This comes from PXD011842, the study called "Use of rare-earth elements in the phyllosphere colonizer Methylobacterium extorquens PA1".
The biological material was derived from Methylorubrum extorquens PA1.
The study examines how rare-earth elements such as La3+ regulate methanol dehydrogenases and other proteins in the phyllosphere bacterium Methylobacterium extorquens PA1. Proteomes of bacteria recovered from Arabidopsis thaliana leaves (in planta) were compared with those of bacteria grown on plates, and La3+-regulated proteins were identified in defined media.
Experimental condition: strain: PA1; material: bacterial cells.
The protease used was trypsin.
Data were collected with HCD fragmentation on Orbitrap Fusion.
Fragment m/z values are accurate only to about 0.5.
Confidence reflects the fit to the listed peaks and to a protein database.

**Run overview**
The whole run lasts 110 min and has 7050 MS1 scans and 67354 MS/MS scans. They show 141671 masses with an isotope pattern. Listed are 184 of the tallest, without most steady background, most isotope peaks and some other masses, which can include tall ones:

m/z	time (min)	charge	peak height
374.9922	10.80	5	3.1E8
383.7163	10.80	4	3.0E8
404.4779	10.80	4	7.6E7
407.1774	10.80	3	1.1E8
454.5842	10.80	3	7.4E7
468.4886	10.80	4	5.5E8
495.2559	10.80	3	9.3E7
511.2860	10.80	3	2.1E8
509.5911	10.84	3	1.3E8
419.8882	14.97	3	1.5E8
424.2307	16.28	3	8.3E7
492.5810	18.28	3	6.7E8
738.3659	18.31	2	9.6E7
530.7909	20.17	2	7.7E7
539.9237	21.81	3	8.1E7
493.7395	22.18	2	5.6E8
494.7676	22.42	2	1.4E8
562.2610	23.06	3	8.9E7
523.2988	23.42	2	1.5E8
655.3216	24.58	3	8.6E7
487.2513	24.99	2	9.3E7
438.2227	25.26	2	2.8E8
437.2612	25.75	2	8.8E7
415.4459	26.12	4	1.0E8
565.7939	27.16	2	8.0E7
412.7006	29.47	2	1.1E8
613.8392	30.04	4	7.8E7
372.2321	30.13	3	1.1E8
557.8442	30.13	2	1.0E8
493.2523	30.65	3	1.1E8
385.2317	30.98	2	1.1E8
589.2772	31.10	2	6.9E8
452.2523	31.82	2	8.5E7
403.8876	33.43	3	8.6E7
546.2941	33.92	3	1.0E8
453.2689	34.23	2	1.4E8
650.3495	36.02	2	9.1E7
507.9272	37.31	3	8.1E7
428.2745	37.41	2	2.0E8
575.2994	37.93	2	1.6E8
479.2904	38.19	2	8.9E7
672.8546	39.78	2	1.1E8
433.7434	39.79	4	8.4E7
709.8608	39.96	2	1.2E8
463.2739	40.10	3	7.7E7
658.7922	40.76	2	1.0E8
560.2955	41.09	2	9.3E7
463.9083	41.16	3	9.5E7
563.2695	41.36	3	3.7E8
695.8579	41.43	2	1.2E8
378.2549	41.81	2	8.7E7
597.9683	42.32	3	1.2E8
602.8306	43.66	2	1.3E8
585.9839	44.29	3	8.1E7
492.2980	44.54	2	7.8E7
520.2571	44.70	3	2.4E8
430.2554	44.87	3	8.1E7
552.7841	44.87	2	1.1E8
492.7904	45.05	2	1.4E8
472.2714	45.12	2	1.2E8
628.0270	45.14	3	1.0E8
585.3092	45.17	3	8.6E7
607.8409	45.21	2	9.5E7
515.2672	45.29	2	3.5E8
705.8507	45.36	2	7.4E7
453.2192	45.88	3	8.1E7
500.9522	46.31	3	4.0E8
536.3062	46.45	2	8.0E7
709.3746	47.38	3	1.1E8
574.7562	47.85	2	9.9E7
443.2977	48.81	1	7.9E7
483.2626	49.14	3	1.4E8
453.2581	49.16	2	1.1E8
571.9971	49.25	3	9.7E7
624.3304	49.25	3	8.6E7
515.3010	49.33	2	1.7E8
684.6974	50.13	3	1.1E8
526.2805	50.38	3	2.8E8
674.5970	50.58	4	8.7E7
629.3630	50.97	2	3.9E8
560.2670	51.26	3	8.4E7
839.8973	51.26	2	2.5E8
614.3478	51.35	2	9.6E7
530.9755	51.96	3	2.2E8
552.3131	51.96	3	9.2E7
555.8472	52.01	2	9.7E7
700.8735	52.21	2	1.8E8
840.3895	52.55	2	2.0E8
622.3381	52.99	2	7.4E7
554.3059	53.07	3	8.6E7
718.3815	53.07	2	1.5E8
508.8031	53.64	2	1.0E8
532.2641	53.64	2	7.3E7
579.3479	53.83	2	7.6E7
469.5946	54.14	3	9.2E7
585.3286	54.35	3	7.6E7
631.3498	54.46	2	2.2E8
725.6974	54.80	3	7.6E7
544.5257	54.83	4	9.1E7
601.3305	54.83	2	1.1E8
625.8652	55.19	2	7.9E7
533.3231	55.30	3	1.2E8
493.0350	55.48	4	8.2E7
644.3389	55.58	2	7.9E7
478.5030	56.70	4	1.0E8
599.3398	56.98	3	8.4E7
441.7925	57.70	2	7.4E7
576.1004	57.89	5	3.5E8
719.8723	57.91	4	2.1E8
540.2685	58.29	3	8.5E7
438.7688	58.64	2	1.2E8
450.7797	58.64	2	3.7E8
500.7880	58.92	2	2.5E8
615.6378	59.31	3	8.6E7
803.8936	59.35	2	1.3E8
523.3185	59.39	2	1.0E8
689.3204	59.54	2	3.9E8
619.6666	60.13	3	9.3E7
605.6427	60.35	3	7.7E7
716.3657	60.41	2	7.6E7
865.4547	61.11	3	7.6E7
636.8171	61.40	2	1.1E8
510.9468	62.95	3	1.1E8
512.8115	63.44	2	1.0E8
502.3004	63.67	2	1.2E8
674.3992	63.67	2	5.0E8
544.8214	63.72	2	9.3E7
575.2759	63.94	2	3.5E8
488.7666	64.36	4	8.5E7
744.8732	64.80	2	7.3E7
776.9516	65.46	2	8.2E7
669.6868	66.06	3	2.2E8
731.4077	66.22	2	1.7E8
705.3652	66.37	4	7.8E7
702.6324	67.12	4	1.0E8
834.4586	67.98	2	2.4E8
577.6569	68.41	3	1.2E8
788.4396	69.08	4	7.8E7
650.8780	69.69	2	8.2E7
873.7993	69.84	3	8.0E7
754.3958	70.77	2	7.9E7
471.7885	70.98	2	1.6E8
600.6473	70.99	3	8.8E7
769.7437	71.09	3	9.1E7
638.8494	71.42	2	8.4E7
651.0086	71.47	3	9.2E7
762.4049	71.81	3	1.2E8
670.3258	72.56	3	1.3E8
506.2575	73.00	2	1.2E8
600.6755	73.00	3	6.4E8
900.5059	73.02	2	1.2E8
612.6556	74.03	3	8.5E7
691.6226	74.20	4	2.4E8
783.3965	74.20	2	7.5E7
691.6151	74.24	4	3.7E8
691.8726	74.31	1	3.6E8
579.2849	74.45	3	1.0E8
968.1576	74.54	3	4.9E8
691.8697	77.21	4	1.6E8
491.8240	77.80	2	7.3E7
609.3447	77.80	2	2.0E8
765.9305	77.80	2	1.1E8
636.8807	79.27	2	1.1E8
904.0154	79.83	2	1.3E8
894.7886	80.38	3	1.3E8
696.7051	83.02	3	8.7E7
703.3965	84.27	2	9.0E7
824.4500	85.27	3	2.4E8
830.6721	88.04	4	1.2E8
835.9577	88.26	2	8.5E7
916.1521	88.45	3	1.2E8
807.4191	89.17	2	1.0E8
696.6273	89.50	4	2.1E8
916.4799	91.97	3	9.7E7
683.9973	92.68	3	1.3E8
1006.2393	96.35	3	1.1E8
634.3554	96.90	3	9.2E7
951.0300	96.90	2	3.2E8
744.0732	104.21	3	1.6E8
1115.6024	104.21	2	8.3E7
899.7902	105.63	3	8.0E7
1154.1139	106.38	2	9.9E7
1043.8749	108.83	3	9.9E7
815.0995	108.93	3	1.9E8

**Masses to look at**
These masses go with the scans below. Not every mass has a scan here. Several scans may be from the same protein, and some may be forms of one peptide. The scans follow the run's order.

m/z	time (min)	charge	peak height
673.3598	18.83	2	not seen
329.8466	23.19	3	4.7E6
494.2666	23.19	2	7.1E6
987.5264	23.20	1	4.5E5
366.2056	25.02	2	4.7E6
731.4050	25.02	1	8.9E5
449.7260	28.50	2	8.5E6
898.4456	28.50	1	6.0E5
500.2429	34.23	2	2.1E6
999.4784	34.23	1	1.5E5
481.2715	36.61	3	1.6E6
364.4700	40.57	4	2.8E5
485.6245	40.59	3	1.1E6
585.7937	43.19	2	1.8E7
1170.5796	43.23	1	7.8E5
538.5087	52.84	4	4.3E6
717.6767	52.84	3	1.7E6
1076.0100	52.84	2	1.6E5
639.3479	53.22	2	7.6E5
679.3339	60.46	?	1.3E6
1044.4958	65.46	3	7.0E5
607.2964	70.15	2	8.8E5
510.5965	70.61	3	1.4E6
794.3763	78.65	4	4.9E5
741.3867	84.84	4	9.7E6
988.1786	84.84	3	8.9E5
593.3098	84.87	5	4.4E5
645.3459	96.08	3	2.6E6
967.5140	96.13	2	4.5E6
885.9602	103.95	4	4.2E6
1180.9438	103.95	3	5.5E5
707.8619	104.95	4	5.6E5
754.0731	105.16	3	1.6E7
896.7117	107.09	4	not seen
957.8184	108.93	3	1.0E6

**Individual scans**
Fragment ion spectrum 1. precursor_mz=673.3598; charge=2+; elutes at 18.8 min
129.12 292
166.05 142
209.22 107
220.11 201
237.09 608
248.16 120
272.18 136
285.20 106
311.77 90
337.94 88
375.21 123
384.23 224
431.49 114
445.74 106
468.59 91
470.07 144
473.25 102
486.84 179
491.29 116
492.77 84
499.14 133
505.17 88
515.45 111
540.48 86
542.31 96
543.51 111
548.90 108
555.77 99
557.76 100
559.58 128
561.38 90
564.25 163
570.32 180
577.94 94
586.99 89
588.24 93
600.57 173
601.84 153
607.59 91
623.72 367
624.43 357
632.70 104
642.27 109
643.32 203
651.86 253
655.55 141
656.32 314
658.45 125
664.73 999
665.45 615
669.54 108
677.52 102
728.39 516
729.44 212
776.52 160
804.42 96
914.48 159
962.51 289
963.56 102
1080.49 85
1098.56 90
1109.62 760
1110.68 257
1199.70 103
Proposed sequence: VHFDAVATKETK
Assignment confidence: 99%
Ion assignments:
129.12: y1-H2O
209.22: a2
237.09: b2
248.16: y2
384.23: b3
499.14: b4
542.31: a5
570.32: b5
623.72: y11++
664.73: parent-H2O++
677.52: y6
776.52: y7
962.51: y9
963.56: y9 isotope
1080.49: b10-H2O
1098.56: b10
1109.62: y10
1110.68: y10 isotope
1199.70: b11

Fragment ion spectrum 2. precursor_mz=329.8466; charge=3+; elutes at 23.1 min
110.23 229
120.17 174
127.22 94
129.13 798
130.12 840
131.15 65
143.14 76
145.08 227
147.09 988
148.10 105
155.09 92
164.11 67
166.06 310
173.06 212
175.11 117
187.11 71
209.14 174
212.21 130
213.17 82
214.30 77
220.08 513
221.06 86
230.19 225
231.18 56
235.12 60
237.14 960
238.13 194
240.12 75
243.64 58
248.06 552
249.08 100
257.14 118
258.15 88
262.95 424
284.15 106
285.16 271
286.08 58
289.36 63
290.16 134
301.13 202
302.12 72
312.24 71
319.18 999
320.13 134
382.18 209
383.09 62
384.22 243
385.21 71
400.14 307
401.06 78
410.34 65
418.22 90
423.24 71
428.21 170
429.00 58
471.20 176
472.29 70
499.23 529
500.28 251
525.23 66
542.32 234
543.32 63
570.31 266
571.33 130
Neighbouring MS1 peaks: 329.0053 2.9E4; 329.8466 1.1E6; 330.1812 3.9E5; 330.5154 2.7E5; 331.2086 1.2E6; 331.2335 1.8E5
Relative to scan 1, this peptide measures about 358.19 Da lighter. Recurring here: that scan's b2, b3, b4, b5 and y2. Moved by the same mass: that scan's y6 to 319.18 (y3 here), y7 to 418.22 (y4 here).
Proposed sequence: VHFDAVATK
Assignment confidence: 99%
Ion assignments:
120.17: imm. F
129.13: y1-H2O
130.12: y1-NH3
147.09: y1
209.14: a2
230.19: y2-H2O
237.14: b2
248.06: y2
319.18: y3
384.22: b3
385.21: b3 isotope
418.22: y4
499.23: b4
570.31: b5
571.33: b5 isotope

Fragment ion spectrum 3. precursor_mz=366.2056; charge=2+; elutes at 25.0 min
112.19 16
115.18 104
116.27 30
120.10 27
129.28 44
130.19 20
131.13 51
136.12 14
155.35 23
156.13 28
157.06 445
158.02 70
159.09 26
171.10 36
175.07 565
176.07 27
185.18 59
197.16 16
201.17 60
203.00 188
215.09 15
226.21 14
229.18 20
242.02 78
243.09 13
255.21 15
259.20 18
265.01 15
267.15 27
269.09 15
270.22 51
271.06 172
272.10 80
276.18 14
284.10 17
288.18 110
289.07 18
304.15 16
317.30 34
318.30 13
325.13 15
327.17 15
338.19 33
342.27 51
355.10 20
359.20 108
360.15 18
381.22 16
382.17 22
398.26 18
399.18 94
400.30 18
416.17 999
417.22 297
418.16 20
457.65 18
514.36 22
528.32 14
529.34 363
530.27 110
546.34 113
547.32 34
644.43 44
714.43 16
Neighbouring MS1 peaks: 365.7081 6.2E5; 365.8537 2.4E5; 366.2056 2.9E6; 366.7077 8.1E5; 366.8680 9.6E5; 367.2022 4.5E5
Proposed sequence: SDIGALR
Assignment confidence: 99%
Ion assignments:
157.06: y1-H2O
175.07: y1 or a2
203.00: b2
270.22: y2-H2O
271.06: y2-NH3
288.18: y2
342.27: y3-NH3
355.10: b4-H2O
359.20: y3
360.15: y3 isotope
399.18: y4-NH3
400.30: y4-NH3 isotope
416.17: y4
417.22: y4 isotope
529.34: y5
530.27: y5 isotope
644.43: y6

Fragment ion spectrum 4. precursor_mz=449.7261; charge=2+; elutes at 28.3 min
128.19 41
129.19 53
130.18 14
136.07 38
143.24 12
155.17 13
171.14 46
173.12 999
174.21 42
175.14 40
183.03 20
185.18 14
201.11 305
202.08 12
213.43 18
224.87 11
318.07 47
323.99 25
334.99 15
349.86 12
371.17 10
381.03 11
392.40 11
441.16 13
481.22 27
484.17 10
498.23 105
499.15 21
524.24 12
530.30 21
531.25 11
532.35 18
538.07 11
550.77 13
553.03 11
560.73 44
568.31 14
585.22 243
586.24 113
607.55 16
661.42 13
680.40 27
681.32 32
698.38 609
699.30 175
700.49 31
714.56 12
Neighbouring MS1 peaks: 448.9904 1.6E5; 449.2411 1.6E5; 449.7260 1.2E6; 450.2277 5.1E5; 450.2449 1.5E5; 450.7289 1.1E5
Proposed sequence: TVLSYC(cam)R
Assignment confidence: 99%
Ion assignments:
136.07: imm. Y
173.12: a2
175.14: y1
201.11: b2
318.07: y2-NH3
481.22: y3-NH3
498.23: y3
499.15: y3 isotope
585.22: y4
586.24: y4 isotope
680.40: y5-H2O
681.32: y5-NH3
698.38: y5
699.30: y5 isotope

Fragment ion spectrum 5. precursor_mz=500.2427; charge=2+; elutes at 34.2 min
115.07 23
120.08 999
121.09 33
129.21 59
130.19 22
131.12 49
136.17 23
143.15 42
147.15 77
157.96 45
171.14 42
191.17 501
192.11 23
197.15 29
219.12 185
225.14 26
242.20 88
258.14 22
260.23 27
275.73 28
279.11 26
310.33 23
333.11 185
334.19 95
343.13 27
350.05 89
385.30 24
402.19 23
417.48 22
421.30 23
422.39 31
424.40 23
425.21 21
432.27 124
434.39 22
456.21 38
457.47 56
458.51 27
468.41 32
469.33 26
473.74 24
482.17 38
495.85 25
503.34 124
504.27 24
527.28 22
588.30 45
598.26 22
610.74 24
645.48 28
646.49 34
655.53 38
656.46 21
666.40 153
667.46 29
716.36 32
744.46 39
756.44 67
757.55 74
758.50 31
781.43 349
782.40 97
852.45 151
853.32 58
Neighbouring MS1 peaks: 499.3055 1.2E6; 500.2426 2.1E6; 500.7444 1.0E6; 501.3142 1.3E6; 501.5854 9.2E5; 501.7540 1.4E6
Proposed sequence: FADYAVGEK
Assignment confidence: 99%
Ion assignments:
129.21: y1-H2O
136.17: imm. Y
147.15: y1
191.17: a2
219.12: b2
258.14: y2-H2O
333.11: y3
334.19: b3
432.27: y4
503.34: y5
504.27: y5 isotope
666.40: y6
781.43: y7
782.40: y7 isotope
852.45: y8

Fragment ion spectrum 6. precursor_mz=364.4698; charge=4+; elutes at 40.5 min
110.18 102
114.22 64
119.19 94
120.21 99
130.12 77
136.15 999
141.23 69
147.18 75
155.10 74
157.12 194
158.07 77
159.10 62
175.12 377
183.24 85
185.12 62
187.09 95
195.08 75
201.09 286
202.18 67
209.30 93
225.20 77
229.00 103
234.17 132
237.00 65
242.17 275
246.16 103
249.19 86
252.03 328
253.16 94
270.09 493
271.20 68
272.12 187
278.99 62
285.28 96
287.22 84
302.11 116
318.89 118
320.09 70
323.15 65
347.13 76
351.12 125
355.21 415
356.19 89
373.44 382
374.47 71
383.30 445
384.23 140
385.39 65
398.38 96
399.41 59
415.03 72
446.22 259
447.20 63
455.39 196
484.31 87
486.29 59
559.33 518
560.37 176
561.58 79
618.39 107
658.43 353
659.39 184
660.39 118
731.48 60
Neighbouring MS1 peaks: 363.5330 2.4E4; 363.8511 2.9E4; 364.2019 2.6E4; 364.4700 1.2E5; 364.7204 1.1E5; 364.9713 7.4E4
Proposed sequence: RLIYGGHVISLAR
Assignment confidence: 99%
Ion assignments:
110.18: imm. H
136.15: imm. Y
157.12: y1-H2O
175.12: y1
242.17: a2
246.16: y2
270.09: b2
302.11: b5++
355.21: a3
383.30: b3
384.23: b3 isotope
398.38: y7++
446.22: y4
447.20: y4 isotope
455.39: y9++
559.33: y5
560.37: y5 isotope
658.43: y6
659.39: y6 isotope

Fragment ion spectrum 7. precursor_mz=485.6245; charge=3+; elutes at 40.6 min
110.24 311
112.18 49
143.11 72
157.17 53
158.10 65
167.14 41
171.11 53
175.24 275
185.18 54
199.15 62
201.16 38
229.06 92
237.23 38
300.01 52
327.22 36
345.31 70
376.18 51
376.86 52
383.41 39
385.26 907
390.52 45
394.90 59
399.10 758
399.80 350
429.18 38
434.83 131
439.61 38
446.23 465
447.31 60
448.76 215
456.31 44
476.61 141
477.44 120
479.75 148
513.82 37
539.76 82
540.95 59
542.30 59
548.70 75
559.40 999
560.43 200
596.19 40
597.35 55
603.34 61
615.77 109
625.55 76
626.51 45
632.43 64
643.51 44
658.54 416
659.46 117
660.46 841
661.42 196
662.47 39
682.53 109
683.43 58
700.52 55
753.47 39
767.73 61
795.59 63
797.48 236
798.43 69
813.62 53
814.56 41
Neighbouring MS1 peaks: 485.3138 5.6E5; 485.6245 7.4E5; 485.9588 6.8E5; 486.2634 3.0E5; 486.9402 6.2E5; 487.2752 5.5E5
Same neutral mass as scan 6, in a different charge state and at about the same time. Recurring here: that scan's b3, y1, y4, y5 and y6.
Proposed sequence: RLIYGGHVISLAR
Assignment confidence: 99%
Ion assignments:
110.24: imm. H
157.17: y1-H2O
158.10: y1-NH3
175.24: y1
383.41: b3
399.10: b7++
446.23: y4
447.31: y4 isotope
448.76: b8++
479.75: parent-H2O+++
559.40: y5
560.43: y5 isotope
603.34: b5
658.54: y6
659.46: y6 isotope
660.46: b6
661.42: b6 isotope
795.59: y7
797.48: b7
798.43: b7 isotope

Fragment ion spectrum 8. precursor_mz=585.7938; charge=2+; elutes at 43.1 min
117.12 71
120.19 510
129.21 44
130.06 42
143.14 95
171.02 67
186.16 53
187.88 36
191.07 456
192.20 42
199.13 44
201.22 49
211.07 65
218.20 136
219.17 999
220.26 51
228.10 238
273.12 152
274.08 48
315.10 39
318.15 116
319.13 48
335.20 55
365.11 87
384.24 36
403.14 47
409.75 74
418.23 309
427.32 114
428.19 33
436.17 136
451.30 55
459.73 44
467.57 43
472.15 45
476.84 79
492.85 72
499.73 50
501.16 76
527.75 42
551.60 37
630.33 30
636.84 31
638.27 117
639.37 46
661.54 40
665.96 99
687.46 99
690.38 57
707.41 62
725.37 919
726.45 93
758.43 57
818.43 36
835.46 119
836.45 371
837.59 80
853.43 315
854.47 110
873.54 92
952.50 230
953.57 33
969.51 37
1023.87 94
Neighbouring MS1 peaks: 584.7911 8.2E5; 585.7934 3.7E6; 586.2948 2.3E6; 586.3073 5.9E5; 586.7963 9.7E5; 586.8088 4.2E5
Proposed sequence: FAVQSSDAFAK
Assignment confidence: 99%
Ion assignments:
129.21: y1-H2O
191.07: a2
218.20: y2
219.17: b2
318.15: b3
365.11: y3
418.23: y4-H2O or a4
427.32: y8++
436.17: y4
476.84: y9++
638.27: y6
639.37: y6 isotope
725.37: y7
726.45: y7 isotope
835.46: y8-H2O
853.43: y8
854.47: y8 isotope
952.50: y9

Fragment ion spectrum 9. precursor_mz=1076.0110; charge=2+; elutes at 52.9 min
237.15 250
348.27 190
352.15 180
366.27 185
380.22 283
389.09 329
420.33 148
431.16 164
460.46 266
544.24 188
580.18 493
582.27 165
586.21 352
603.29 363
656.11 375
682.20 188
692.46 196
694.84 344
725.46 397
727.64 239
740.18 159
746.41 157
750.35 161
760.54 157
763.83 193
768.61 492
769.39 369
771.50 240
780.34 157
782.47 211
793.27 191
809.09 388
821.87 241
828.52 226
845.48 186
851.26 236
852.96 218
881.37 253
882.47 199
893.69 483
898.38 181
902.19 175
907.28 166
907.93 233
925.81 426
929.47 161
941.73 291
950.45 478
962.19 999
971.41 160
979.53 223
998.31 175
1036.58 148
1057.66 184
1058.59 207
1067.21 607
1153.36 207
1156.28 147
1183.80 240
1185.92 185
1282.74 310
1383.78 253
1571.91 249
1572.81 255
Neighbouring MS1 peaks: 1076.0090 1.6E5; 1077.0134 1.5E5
Proposed sequence: IDHVDGMTVEEAEHQIATR
Assignment confidence: 99%
Ion assignments:
348.27: b3-H2O
366.27: b3
460.46: y4
580.18: b5
692.46: y12++
725.46: y6
750.35: b7-H2O
768.61: b7
782.47: b14++
893.69: y16++
925.81: y8
962.19: y17++
1036.58: y9-H2O
1067.21: parent-H2O++
1183.80: y10
1282.74: y11
1383.78: y12
1571.91: y14
1572.81: y14 isotope

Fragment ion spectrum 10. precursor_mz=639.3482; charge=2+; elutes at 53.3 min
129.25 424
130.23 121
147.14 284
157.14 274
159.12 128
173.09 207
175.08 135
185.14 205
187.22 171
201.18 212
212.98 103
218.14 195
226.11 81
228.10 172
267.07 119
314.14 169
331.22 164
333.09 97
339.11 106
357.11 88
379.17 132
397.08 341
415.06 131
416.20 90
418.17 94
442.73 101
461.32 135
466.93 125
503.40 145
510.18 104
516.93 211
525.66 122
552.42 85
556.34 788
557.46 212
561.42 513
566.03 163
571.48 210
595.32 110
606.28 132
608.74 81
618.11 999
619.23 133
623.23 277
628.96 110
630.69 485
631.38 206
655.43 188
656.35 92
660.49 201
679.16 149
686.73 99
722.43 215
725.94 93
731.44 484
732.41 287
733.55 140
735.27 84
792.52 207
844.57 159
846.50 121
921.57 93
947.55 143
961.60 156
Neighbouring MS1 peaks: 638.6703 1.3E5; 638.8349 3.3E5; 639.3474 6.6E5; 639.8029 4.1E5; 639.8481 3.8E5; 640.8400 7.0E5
Proposed sequence: (carb)-IAEEHVPQLAK
Assignment confidence: 85%
Ion assignments:
129.25: a1 or y1-H2O
147.14: y1
157.14: b1
201.18: y2-NH3
218.14: y2
228.10: b2
331.22: y3
339.11: b3-H2O
357.11: b3
397.08: y7++
461.32: y8++
556.34: y5
557.46: y5 isotope
561.42: y10++
623.23: b5
630.69: parent-H2O++
655.43: y6
656.35: y6 isotope
722.43: b6
792.52: y7
921.57: y8
947.55: b8

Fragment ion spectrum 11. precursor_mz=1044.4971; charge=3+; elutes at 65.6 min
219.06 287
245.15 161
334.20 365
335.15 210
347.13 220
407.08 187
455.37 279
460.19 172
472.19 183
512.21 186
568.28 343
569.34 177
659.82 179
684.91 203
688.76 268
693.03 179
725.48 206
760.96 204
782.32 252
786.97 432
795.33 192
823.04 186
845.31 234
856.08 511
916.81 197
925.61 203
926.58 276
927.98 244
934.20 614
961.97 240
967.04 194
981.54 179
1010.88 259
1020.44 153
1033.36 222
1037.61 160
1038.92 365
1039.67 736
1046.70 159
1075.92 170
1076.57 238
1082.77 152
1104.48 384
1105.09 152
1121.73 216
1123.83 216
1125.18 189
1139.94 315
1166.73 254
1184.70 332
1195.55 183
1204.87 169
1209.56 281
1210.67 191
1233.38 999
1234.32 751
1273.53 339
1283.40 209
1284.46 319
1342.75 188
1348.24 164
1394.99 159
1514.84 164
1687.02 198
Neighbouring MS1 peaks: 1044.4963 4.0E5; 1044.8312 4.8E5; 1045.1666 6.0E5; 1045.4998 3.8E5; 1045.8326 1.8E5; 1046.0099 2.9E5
Against scan 9, this peptide measures about 980.46 Da heavier. Shared peaks include scan 9's y4, y6 and y17++.
Proposed sequence: FADYAVGEKIDHVDGMTVEEAEHQIATR
Assignment confidence: 99%
Ion assignments:
219.06: b2
334.20: b3
347.13: y3
460.19: y4
568.28: b5
725.48: y6
925.61: y8 or b17++
961.97: y17++
981.54: b9
1037.61: y9-NH3
1039.67: b19++
1075.92: y19++
1104.48: b20++
1139.94: y20++ or b21++
1204.87: y21++
1209.56: b11
1210.67: b11 isotope
1233.38: y22++
1514.84: y13
1687.02: y15

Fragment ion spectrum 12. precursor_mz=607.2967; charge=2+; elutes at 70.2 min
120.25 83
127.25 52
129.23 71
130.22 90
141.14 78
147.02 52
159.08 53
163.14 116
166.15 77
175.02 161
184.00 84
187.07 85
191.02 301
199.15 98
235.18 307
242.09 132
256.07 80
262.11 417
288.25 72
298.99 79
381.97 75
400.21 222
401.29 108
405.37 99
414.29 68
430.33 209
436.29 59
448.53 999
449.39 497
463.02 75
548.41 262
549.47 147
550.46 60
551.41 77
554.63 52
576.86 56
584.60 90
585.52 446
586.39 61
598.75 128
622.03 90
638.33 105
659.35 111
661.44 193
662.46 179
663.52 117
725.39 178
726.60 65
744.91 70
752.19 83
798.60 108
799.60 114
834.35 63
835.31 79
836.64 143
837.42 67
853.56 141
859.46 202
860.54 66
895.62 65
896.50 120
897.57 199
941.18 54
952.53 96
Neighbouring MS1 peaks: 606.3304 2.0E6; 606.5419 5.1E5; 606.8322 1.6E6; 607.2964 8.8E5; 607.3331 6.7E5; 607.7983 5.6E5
Relative to scan 8, the neutral mass is about 43.01 Da heavier. Shared peaks include that scan's y4, y6, y7, y8 and y9. Moved by the same mass: scan 8's b2 to 262.11.
Proposed sequence: (carb)-FAVQSSDAFAK
Assignment confidence: 85%
Ion assignments:
120.25: imm. F
129.23: y1-H2O
130.22: y1-NH3
147.02: y1
163.14: a1
191.02: b1
262.11: b2
436.29: y4
551.41: y5
638.33: y6
725.39: y7
835.31: y8-H2O
853.56: y8
952.53: y9

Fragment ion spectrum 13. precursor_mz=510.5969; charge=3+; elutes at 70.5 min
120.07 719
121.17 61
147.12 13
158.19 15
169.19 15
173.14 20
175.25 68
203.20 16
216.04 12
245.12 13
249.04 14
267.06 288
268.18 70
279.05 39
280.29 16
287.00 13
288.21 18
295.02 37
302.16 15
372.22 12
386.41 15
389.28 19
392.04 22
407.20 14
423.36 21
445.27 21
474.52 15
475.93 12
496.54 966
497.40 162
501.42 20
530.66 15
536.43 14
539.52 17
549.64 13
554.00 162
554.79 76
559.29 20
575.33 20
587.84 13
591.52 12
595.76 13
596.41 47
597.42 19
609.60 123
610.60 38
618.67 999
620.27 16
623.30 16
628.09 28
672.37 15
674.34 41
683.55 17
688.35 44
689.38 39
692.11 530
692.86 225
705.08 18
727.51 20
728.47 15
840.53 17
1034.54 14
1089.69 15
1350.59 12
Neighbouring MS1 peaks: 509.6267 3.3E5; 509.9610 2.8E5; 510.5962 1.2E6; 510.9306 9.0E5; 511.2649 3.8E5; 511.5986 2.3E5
Proposed sequence: FFEDFRLGETIR
Assignment confidence: 99%
Ion assignments:
120.07: imm. F
175.25: y1
267.06: a2
295.02: b2
496.54: y8++
554.00: y9++
609.60: y10-H2O++
618.67: y10++
688.35: y6
692.11: y11++

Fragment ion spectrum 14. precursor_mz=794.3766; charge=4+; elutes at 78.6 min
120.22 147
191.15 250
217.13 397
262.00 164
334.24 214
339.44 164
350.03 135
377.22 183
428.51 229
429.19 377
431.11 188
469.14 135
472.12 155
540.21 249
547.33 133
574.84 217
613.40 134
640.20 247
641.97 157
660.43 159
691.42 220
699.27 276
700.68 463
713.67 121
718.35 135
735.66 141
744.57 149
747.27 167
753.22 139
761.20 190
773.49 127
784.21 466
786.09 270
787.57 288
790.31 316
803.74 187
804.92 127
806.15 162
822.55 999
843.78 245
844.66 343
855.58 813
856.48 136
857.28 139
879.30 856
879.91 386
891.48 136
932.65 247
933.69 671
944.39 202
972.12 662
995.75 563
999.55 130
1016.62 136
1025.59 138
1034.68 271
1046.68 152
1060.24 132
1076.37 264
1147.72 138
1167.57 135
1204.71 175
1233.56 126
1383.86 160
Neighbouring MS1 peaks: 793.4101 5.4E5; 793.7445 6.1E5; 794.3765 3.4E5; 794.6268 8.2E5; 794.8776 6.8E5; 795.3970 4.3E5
Proposed sequence: (carb)-FADYAVGEKIDHVDGMTVEEAEHQIATR
Assignment confidence: 35%
Ion assignments:
120.22: imm. F
191.15: b1
262.00: b2
377.22: b3
540.21: b4
641.97: y11++ or y17+++
803.74: y21+++
843.78: y15++
855.58: y23+++
879.30: y24+++
933.69: y25+++
972.12: y26+++
995.75: y27+++
1076.37: y19++
1204.71: y21++
1233.56: y22++
1383.86: y12

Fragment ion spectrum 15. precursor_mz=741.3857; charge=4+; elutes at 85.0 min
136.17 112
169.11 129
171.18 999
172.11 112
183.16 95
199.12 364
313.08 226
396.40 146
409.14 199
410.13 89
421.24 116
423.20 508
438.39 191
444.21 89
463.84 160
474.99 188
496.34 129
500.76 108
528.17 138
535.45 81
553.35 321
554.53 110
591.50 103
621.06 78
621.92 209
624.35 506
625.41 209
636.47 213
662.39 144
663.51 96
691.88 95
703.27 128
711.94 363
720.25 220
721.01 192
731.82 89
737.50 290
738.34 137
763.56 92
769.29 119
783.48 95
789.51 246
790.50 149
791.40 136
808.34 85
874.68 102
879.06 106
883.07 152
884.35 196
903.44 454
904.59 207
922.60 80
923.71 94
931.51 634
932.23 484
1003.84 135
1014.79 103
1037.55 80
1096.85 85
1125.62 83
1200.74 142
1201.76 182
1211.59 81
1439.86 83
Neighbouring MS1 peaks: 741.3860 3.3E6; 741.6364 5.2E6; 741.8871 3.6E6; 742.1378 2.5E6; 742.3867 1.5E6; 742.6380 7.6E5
Proposed sequence: VVNPADLAHALPPLDPAAYDNALAGSPHR
Assignment confidence: 99%
Ion assignments:
136.17: imm. Y
171.18: a2
199.12: b2
313.08: b3
409.14: y3
496.34: y4
553.35: y5
554.53: y5 isotope
624.35: y6
625.41: y6 isotope
636.47: y12++
720.25: y14++ or y7-NH3
737.50: y7
738.34: y7 isotope
808.34: y8
883.07: y17++
884.35: y26+++
931.51: y18++
1037.55: y10
1200.74: y11
1439.86: y14

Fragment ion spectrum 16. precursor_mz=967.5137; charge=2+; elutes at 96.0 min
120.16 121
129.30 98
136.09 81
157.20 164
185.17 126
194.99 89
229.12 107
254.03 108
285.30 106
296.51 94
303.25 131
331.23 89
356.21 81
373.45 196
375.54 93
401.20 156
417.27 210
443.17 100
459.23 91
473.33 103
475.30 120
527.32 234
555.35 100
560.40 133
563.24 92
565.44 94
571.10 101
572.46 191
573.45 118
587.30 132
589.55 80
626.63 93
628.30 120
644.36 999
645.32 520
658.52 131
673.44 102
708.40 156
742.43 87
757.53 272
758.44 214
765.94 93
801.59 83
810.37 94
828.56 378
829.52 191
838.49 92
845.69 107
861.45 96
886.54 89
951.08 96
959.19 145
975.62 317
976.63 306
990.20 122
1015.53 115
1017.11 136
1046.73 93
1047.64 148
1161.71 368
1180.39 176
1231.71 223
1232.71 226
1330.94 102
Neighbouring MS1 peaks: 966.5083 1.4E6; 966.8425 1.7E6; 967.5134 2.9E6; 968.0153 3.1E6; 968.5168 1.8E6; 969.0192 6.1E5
Proposed sequence: ALSFNGLANAFAIGGINAGR
Assignment confidence: 99%
Ion assignments:
120.16: imm. F
157.20: a2 or y1-H2O
185.17: b2
303.25: y3
401.20: b4-H2O
417.27: y4
587.30: y6
644.36: y7
645.32: y7 isotope
757.53: y8
828.56: y9
829.52: y9 isotope
975.62: y10
1046.73: y11
1231.71: y13

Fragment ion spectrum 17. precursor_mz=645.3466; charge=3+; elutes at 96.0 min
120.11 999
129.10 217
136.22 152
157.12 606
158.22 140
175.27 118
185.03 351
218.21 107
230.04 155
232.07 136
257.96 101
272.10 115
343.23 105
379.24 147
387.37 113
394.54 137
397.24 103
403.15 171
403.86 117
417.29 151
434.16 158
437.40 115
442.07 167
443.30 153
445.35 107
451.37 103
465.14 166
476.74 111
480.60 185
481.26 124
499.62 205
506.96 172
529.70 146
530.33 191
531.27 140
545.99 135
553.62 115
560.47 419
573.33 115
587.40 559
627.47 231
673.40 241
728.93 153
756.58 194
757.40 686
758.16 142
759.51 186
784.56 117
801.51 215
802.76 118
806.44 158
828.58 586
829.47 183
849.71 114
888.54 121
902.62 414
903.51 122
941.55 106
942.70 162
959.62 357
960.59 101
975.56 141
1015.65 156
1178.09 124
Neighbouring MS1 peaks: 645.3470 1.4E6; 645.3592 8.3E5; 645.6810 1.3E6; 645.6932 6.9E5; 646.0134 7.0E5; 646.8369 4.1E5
The same neutral mass as scan 16, at another charge and at about the same time. Recurring here: scan 16's b2, y4, y6, y8, y9 and y10.
Proposed sequence: ALSFNGLANAFAIGGINAGR
Assignment confidence: 99%
Ion assignments:
120.11: imm. F
157.12: a2 or y1-H2O
175.27: y1
185.03: b2
232.07: y2
272.10: b3
417.29: y4
480.60: b10++
530.33: y5
573.33: b6-NH3
587.40: y6
757.40: y8
759.51: b16++
828.58: y9
829.47: y9 isotope
888.54: b9
941.55: b10-H2O
959.62: b10
960.59: b10 isotope
975.56: y10

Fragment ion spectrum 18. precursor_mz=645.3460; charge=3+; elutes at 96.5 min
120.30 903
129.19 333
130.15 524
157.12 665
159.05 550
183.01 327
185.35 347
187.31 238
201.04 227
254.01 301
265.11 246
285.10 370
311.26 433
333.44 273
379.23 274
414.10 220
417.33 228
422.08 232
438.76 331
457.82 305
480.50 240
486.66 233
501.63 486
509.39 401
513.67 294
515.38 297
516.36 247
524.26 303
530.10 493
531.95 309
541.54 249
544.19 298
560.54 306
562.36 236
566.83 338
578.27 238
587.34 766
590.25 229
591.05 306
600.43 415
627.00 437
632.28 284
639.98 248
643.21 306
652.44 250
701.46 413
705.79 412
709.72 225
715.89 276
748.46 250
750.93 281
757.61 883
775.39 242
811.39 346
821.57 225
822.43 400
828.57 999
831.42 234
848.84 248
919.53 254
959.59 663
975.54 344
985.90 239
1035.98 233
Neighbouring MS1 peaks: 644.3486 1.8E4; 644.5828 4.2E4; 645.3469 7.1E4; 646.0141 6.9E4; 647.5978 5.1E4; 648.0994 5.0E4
The same precursor as scan 17 and at about the same time. The peaks in common include scan 17's b2, b10, b10++, y4, y6, y8, y9 and y10.
Proposed sequence: ALSFNGLANAFAIGGINAGR
Assignment confidence: 99%
Ion assignments:
120.30: imm. F
157.12: a2 or y1-H2O
185.35: b2
417.33: y4
480.50: b10++
515.38: b5-H2O or y11-NH3++
524.26: y11++
562.36: a6
587.34: y6
590.25: b6
701.46: y15++
757.61: y8
828.57: y9
959.59: b10
975.54: y10

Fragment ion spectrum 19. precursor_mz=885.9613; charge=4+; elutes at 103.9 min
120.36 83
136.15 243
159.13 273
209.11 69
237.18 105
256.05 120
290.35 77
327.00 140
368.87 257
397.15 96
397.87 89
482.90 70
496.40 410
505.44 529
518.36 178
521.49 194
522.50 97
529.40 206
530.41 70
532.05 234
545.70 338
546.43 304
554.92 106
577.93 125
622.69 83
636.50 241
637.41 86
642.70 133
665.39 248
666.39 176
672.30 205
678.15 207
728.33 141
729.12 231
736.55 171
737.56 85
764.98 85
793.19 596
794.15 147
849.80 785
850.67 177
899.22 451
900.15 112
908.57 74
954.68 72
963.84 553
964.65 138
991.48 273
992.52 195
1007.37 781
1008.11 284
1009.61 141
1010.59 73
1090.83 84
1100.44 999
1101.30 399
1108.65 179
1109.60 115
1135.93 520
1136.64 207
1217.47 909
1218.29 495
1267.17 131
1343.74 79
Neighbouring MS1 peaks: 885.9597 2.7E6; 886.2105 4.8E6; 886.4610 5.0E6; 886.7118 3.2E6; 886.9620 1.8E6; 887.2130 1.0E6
Proposed sequence: HVAPLFAGDTVYAWSEVLETAELPGRSDIGALR
Assignment confidence: 99%
Ion assignments:
136.15: imm. Y
159.13: imm. W
209.11: a2
237.18: b2
290.35: b3-H2O
368.87: b7++
397.15: b8++
505.44: b10++
518.36: b5
521.49: y10++
529.40: y5
530.41: y5 isotope
554.92: b11++
577.93: y11++
636.50: b12++
642.70: y12++ or y18+++
665.39: b6
678.15: y13++
736.55: b7
737.56: b7 isotope
764.98: b14++
793.19: y15++ or b8
849.80: y16++
899.22: y17++
908.57: b9
954.68: y18-H2O++
963.84: y18++
991.48: b10-H2O
992.52: b10-H2O isotope
1007.37: y19++
1009.61: b10
1010.59: b10 isotope
1100.44: y20++
1108.65: b11
1109.60: b11 isotope
1135.93: y21++
1136.64: y11-H2O
1217.47: y22++

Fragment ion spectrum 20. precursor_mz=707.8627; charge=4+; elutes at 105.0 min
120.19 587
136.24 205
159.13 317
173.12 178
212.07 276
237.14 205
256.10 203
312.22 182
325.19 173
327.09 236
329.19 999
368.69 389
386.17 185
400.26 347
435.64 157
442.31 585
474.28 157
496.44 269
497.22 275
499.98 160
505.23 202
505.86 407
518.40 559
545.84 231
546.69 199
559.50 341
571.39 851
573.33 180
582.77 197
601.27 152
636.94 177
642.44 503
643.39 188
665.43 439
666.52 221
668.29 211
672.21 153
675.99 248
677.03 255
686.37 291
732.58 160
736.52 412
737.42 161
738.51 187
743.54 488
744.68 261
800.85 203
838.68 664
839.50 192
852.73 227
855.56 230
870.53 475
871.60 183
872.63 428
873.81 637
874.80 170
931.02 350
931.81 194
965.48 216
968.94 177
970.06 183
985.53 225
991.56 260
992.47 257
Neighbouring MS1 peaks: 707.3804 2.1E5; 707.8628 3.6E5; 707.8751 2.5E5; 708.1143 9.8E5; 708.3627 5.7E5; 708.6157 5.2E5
Against scan 19, the neutral mass is about 712.39 Da lighter. Recurring here: that scan's b2, b5, b6, b7, b7++ and b10++.
Proposed sequence: HVAPLFAGDTVYAWSEVLETAELPGR
Assignment confidence: 99%
Ion assignments:
120.19: imm. F
136.24: imm. Y
159.13: imm. W
237.14: b2
312.22: y3-NH3
329.19: y3
368.69: b7++
442.31: y4
505.23: b10++
518.40: b5
571.39: y5
642.44: y6
643.39: y6 isotope
665.43: b6
666.52: b6 isotope
672.21: b13++
736.52: b7
737.42: b7 isotope
743.54: y7
744.68: y7 isotope
872.63: y8
970.06: b18-H2O++
985.53: y9
991.56: b10-H2O

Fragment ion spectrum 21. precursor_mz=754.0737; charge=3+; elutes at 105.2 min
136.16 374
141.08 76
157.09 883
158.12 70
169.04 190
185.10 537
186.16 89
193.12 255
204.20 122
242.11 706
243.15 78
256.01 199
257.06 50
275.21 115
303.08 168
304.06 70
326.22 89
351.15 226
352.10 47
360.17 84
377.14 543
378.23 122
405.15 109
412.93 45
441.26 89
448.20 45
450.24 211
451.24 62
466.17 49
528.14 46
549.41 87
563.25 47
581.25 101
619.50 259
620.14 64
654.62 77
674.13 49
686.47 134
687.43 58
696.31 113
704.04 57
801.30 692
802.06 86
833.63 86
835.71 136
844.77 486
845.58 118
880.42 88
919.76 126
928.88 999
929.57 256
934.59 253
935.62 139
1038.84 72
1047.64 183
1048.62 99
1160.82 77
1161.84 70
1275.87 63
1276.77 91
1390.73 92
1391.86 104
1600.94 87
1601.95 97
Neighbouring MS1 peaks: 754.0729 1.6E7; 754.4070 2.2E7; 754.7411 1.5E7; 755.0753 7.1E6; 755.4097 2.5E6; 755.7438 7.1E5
Proposed sequence: AIGYPASPLDDLLTFHVVFGK
Assignment confidence: 99%
Ion assignments:
136.16: imm. Y
157.09: a2
185.10: b2
204.20: y2
242.11: b3
275.21: y5++
351.15: y3
352.10: y3 isotope
377.14: a4
405.15: b4
450.24: y4
451.24: y4 isotope
549.41: y5
581.25: y10++ or y16-H2O+++
619.50: y17+++
686.47: y6
687.43: y6 isotope
696.31: y12++
801.30: y14++
833.63: y7
835.71: y15-H2O++
844.77: y15++
880.42: y16++
919.76: y17-H2O++
928.88: y17++
934.59: y8
935.62: y8 isotope
1038.84: y19++
1047.64: y9
1048.62: y9 isotope
1160.82: y10
1161.84: y10 isotope
1275.87: y11
1390.73: y12
1600.94: y14
1601.95: y14 isotope

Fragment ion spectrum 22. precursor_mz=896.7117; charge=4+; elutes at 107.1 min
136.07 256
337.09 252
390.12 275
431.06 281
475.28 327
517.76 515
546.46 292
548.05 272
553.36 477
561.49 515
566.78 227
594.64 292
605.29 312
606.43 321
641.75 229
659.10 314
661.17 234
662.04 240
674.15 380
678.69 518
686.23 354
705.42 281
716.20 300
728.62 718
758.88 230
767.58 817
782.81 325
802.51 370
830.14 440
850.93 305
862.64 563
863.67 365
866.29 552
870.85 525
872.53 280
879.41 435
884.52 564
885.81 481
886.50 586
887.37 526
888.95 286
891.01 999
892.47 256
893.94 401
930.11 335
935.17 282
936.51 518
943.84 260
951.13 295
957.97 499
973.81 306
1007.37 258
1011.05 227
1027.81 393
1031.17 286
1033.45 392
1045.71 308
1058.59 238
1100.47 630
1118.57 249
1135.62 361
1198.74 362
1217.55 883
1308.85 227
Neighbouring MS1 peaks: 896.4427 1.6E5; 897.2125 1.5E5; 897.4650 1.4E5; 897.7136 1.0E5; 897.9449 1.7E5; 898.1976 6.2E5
Proposed sequence: unknown

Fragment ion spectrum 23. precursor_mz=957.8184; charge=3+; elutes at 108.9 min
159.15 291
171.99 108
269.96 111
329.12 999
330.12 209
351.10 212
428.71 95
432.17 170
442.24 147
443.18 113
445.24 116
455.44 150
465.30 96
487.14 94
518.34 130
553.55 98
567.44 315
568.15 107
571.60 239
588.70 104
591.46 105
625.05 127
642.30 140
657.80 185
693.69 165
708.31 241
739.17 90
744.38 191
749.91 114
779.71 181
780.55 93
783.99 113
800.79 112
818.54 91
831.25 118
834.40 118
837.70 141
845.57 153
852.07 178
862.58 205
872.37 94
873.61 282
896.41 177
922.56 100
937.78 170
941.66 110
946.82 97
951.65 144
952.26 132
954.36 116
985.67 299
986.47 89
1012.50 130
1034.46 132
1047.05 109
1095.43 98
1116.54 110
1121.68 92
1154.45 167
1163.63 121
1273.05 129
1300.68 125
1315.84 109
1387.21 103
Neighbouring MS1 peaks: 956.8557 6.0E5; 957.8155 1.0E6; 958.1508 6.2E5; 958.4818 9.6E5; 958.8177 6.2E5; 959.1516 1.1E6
Compared with scan 20, the neutral mass is about 43.01 Da heavier. Recurring here: that scan's y3, y4, y6 and y8. Shifted by that mass: scan 20's b6 to 708.31.
Proposed sequence: (carb)-HVAPLFAGDTVYAWSEVLETAELPGR
Assignment confidence: 80%
Ion assignments:
159.15: imm. W
329.12: y3
351.10: b3
442.24: y4
567.44: b11-H2O++
642.30: y6
657.80: b12++
708.31: b6
744.38: y13++
852.07: y15-H2O++
872.37: y8
1034.46: b10-H2O
1047.05: y19++
1300.68: y12

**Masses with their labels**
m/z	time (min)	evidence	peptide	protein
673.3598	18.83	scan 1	VHFDAVATKETK	MaoC family dehydratase (A0AAX3WCD1)
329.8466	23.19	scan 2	VHFDAVATK	MaoC family dehydratase (A0AAX3WCD1)
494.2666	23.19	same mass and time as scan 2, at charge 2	VHFDAVATK	MaoC family dehydratase (A0AAX3WCD1)
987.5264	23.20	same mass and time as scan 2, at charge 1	VHFDAVATK	MaoC family dehydratase (A0AAX3WCD1)
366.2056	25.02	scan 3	SDIGALR	MaoC family dehydratase (A0AAX3WCD1)
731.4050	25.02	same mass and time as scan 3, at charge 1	SDIGALR	MaoC family dehydratase (A0AAX3WCD1)
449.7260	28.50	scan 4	TVLSYC(cam)R	MaoC family dehydratase (A0AAX3WCD1)
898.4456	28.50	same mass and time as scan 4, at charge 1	TVLSYC(cam)R	MaoC family dehydratase (A0AAX3WCD1)
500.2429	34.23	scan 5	FADYAVGEK	MaoC family dehydratase (A0AAX3WCD1)
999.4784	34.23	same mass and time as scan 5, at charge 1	FADYAVGEK	MaoC family dehydratase (A0AAX3WCD1)
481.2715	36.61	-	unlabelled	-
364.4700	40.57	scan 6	RLIYGGHVISLAR	MaoC family dehydratase (A0AAX3WCD1)
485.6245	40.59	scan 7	RLIYGGHVISLAR	MaoC family dehydratase (A0AAX3WCD1)
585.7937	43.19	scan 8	FAVQSSDAFAK	MaoC family dehydratase (A0AAX3WCD1)
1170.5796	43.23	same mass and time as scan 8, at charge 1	FAVQSSDAFAK	MaoC family dehydratase (A0AAX3WCD1)
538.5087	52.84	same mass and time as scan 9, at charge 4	IDHVDGMTVEEAEHQIATR	MaoC family dehydratase (A0AAX3WCD1)
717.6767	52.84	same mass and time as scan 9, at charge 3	IDHVDGMTVEEAEHQIATR	MaoC family dehydratase (A0AAX3WCD1)
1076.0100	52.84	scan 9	IDHVDGMTVEEAEHQIATR	MaoC family dehydratase (A0AAX3WCD1)
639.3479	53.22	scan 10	(carb)-IAEEHVPQLAK	MaoC family dehydratase (A0AAX3WCD1)
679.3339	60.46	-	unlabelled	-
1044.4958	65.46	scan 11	FADYAVGEKIDHVDGMTVEEAEHQIATR	MaoC family dehydratase (A0AAX3WCD1)
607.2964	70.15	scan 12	(carb)-FAVQSSDAFAK	MaoC family dehydratase (A0AAX3WCD1)
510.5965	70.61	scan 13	FFEDFRLGETIR	MaoC family dehydratase (A0AAX3WCD1)
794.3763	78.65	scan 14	(carb)-FADYAVGEKIDHVDGMTVEEAEHQIATR (only a guess)	MaoC family dehydratase (A0AAX3WCD1), if the peptide is right
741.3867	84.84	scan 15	VVNPADLAHALPPLDPAAYDNALAGSPHR	MaoC family dehydratase (A0AAX3WCD1)
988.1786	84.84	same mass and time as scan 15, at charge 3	VVNPADLAHALPPLDPAAYDNALAGSPHR	MaoC family dehydratase (A0AAX3WCD1)
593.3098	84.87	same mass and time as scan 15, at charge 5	VVNPADLAHALPPLDPAAYDNALAGSPHR	MaoC family dehydratase (A0AAX3WCD1)
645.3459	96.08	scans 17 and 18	ALSFNGLANAFAIGGINAGR	MaoC family dehydratase (A0AAX3WCD1)
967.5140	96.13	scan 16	ALSFNGLANAFAIGGINAGR	MaoC family dehydratase (A0AAX3WCD1)
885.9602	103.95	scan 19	HVAPLFAGDTVYAWSEVLETAELPGRSDIGALR	MaoC family dehydratase (A0AAX3WCD1)
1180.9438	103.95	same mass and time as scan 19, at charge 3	HVAPLFAGDTVYAWSEVLETAELPGRSDIGALR	MaoC family dehydratase (A0AAX3WCD1)
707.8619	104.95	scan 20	HVAPLFAGDTVYAWSEVLETAELPGR	MaoC family dehydratase (A0AAX3WCD1)
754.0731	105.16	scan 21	AIGYPASPLDDLLTFHVVFGK	MaoC family dehydratase (A0AAX3WCD1)
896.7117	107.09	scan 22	unlabelled	-
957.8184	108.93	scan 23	(carb)-HVAPLFAGDTVYAWSEVLETAELPGR (uncertain)	MaoC family dehydratase (A0AAX3WCD1), if the peptide is right

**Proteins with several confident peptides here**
- Scans 1, 2, 3, 4, 5, 6, 7, 8, 9, 10, 11, 12, 13, 15, 16, 17, 18, 19, 20 and 21: 16 peptides of MaoC family dehydratase (KEC54_21300, A0AAX3WCD1, Methylorubrum extorquens). These scans cover residues 8-19, 42-73, 136-142, 155-222, 230-241 and 245-310 of its 348 residues. Scans 14 and 23 may belong here too.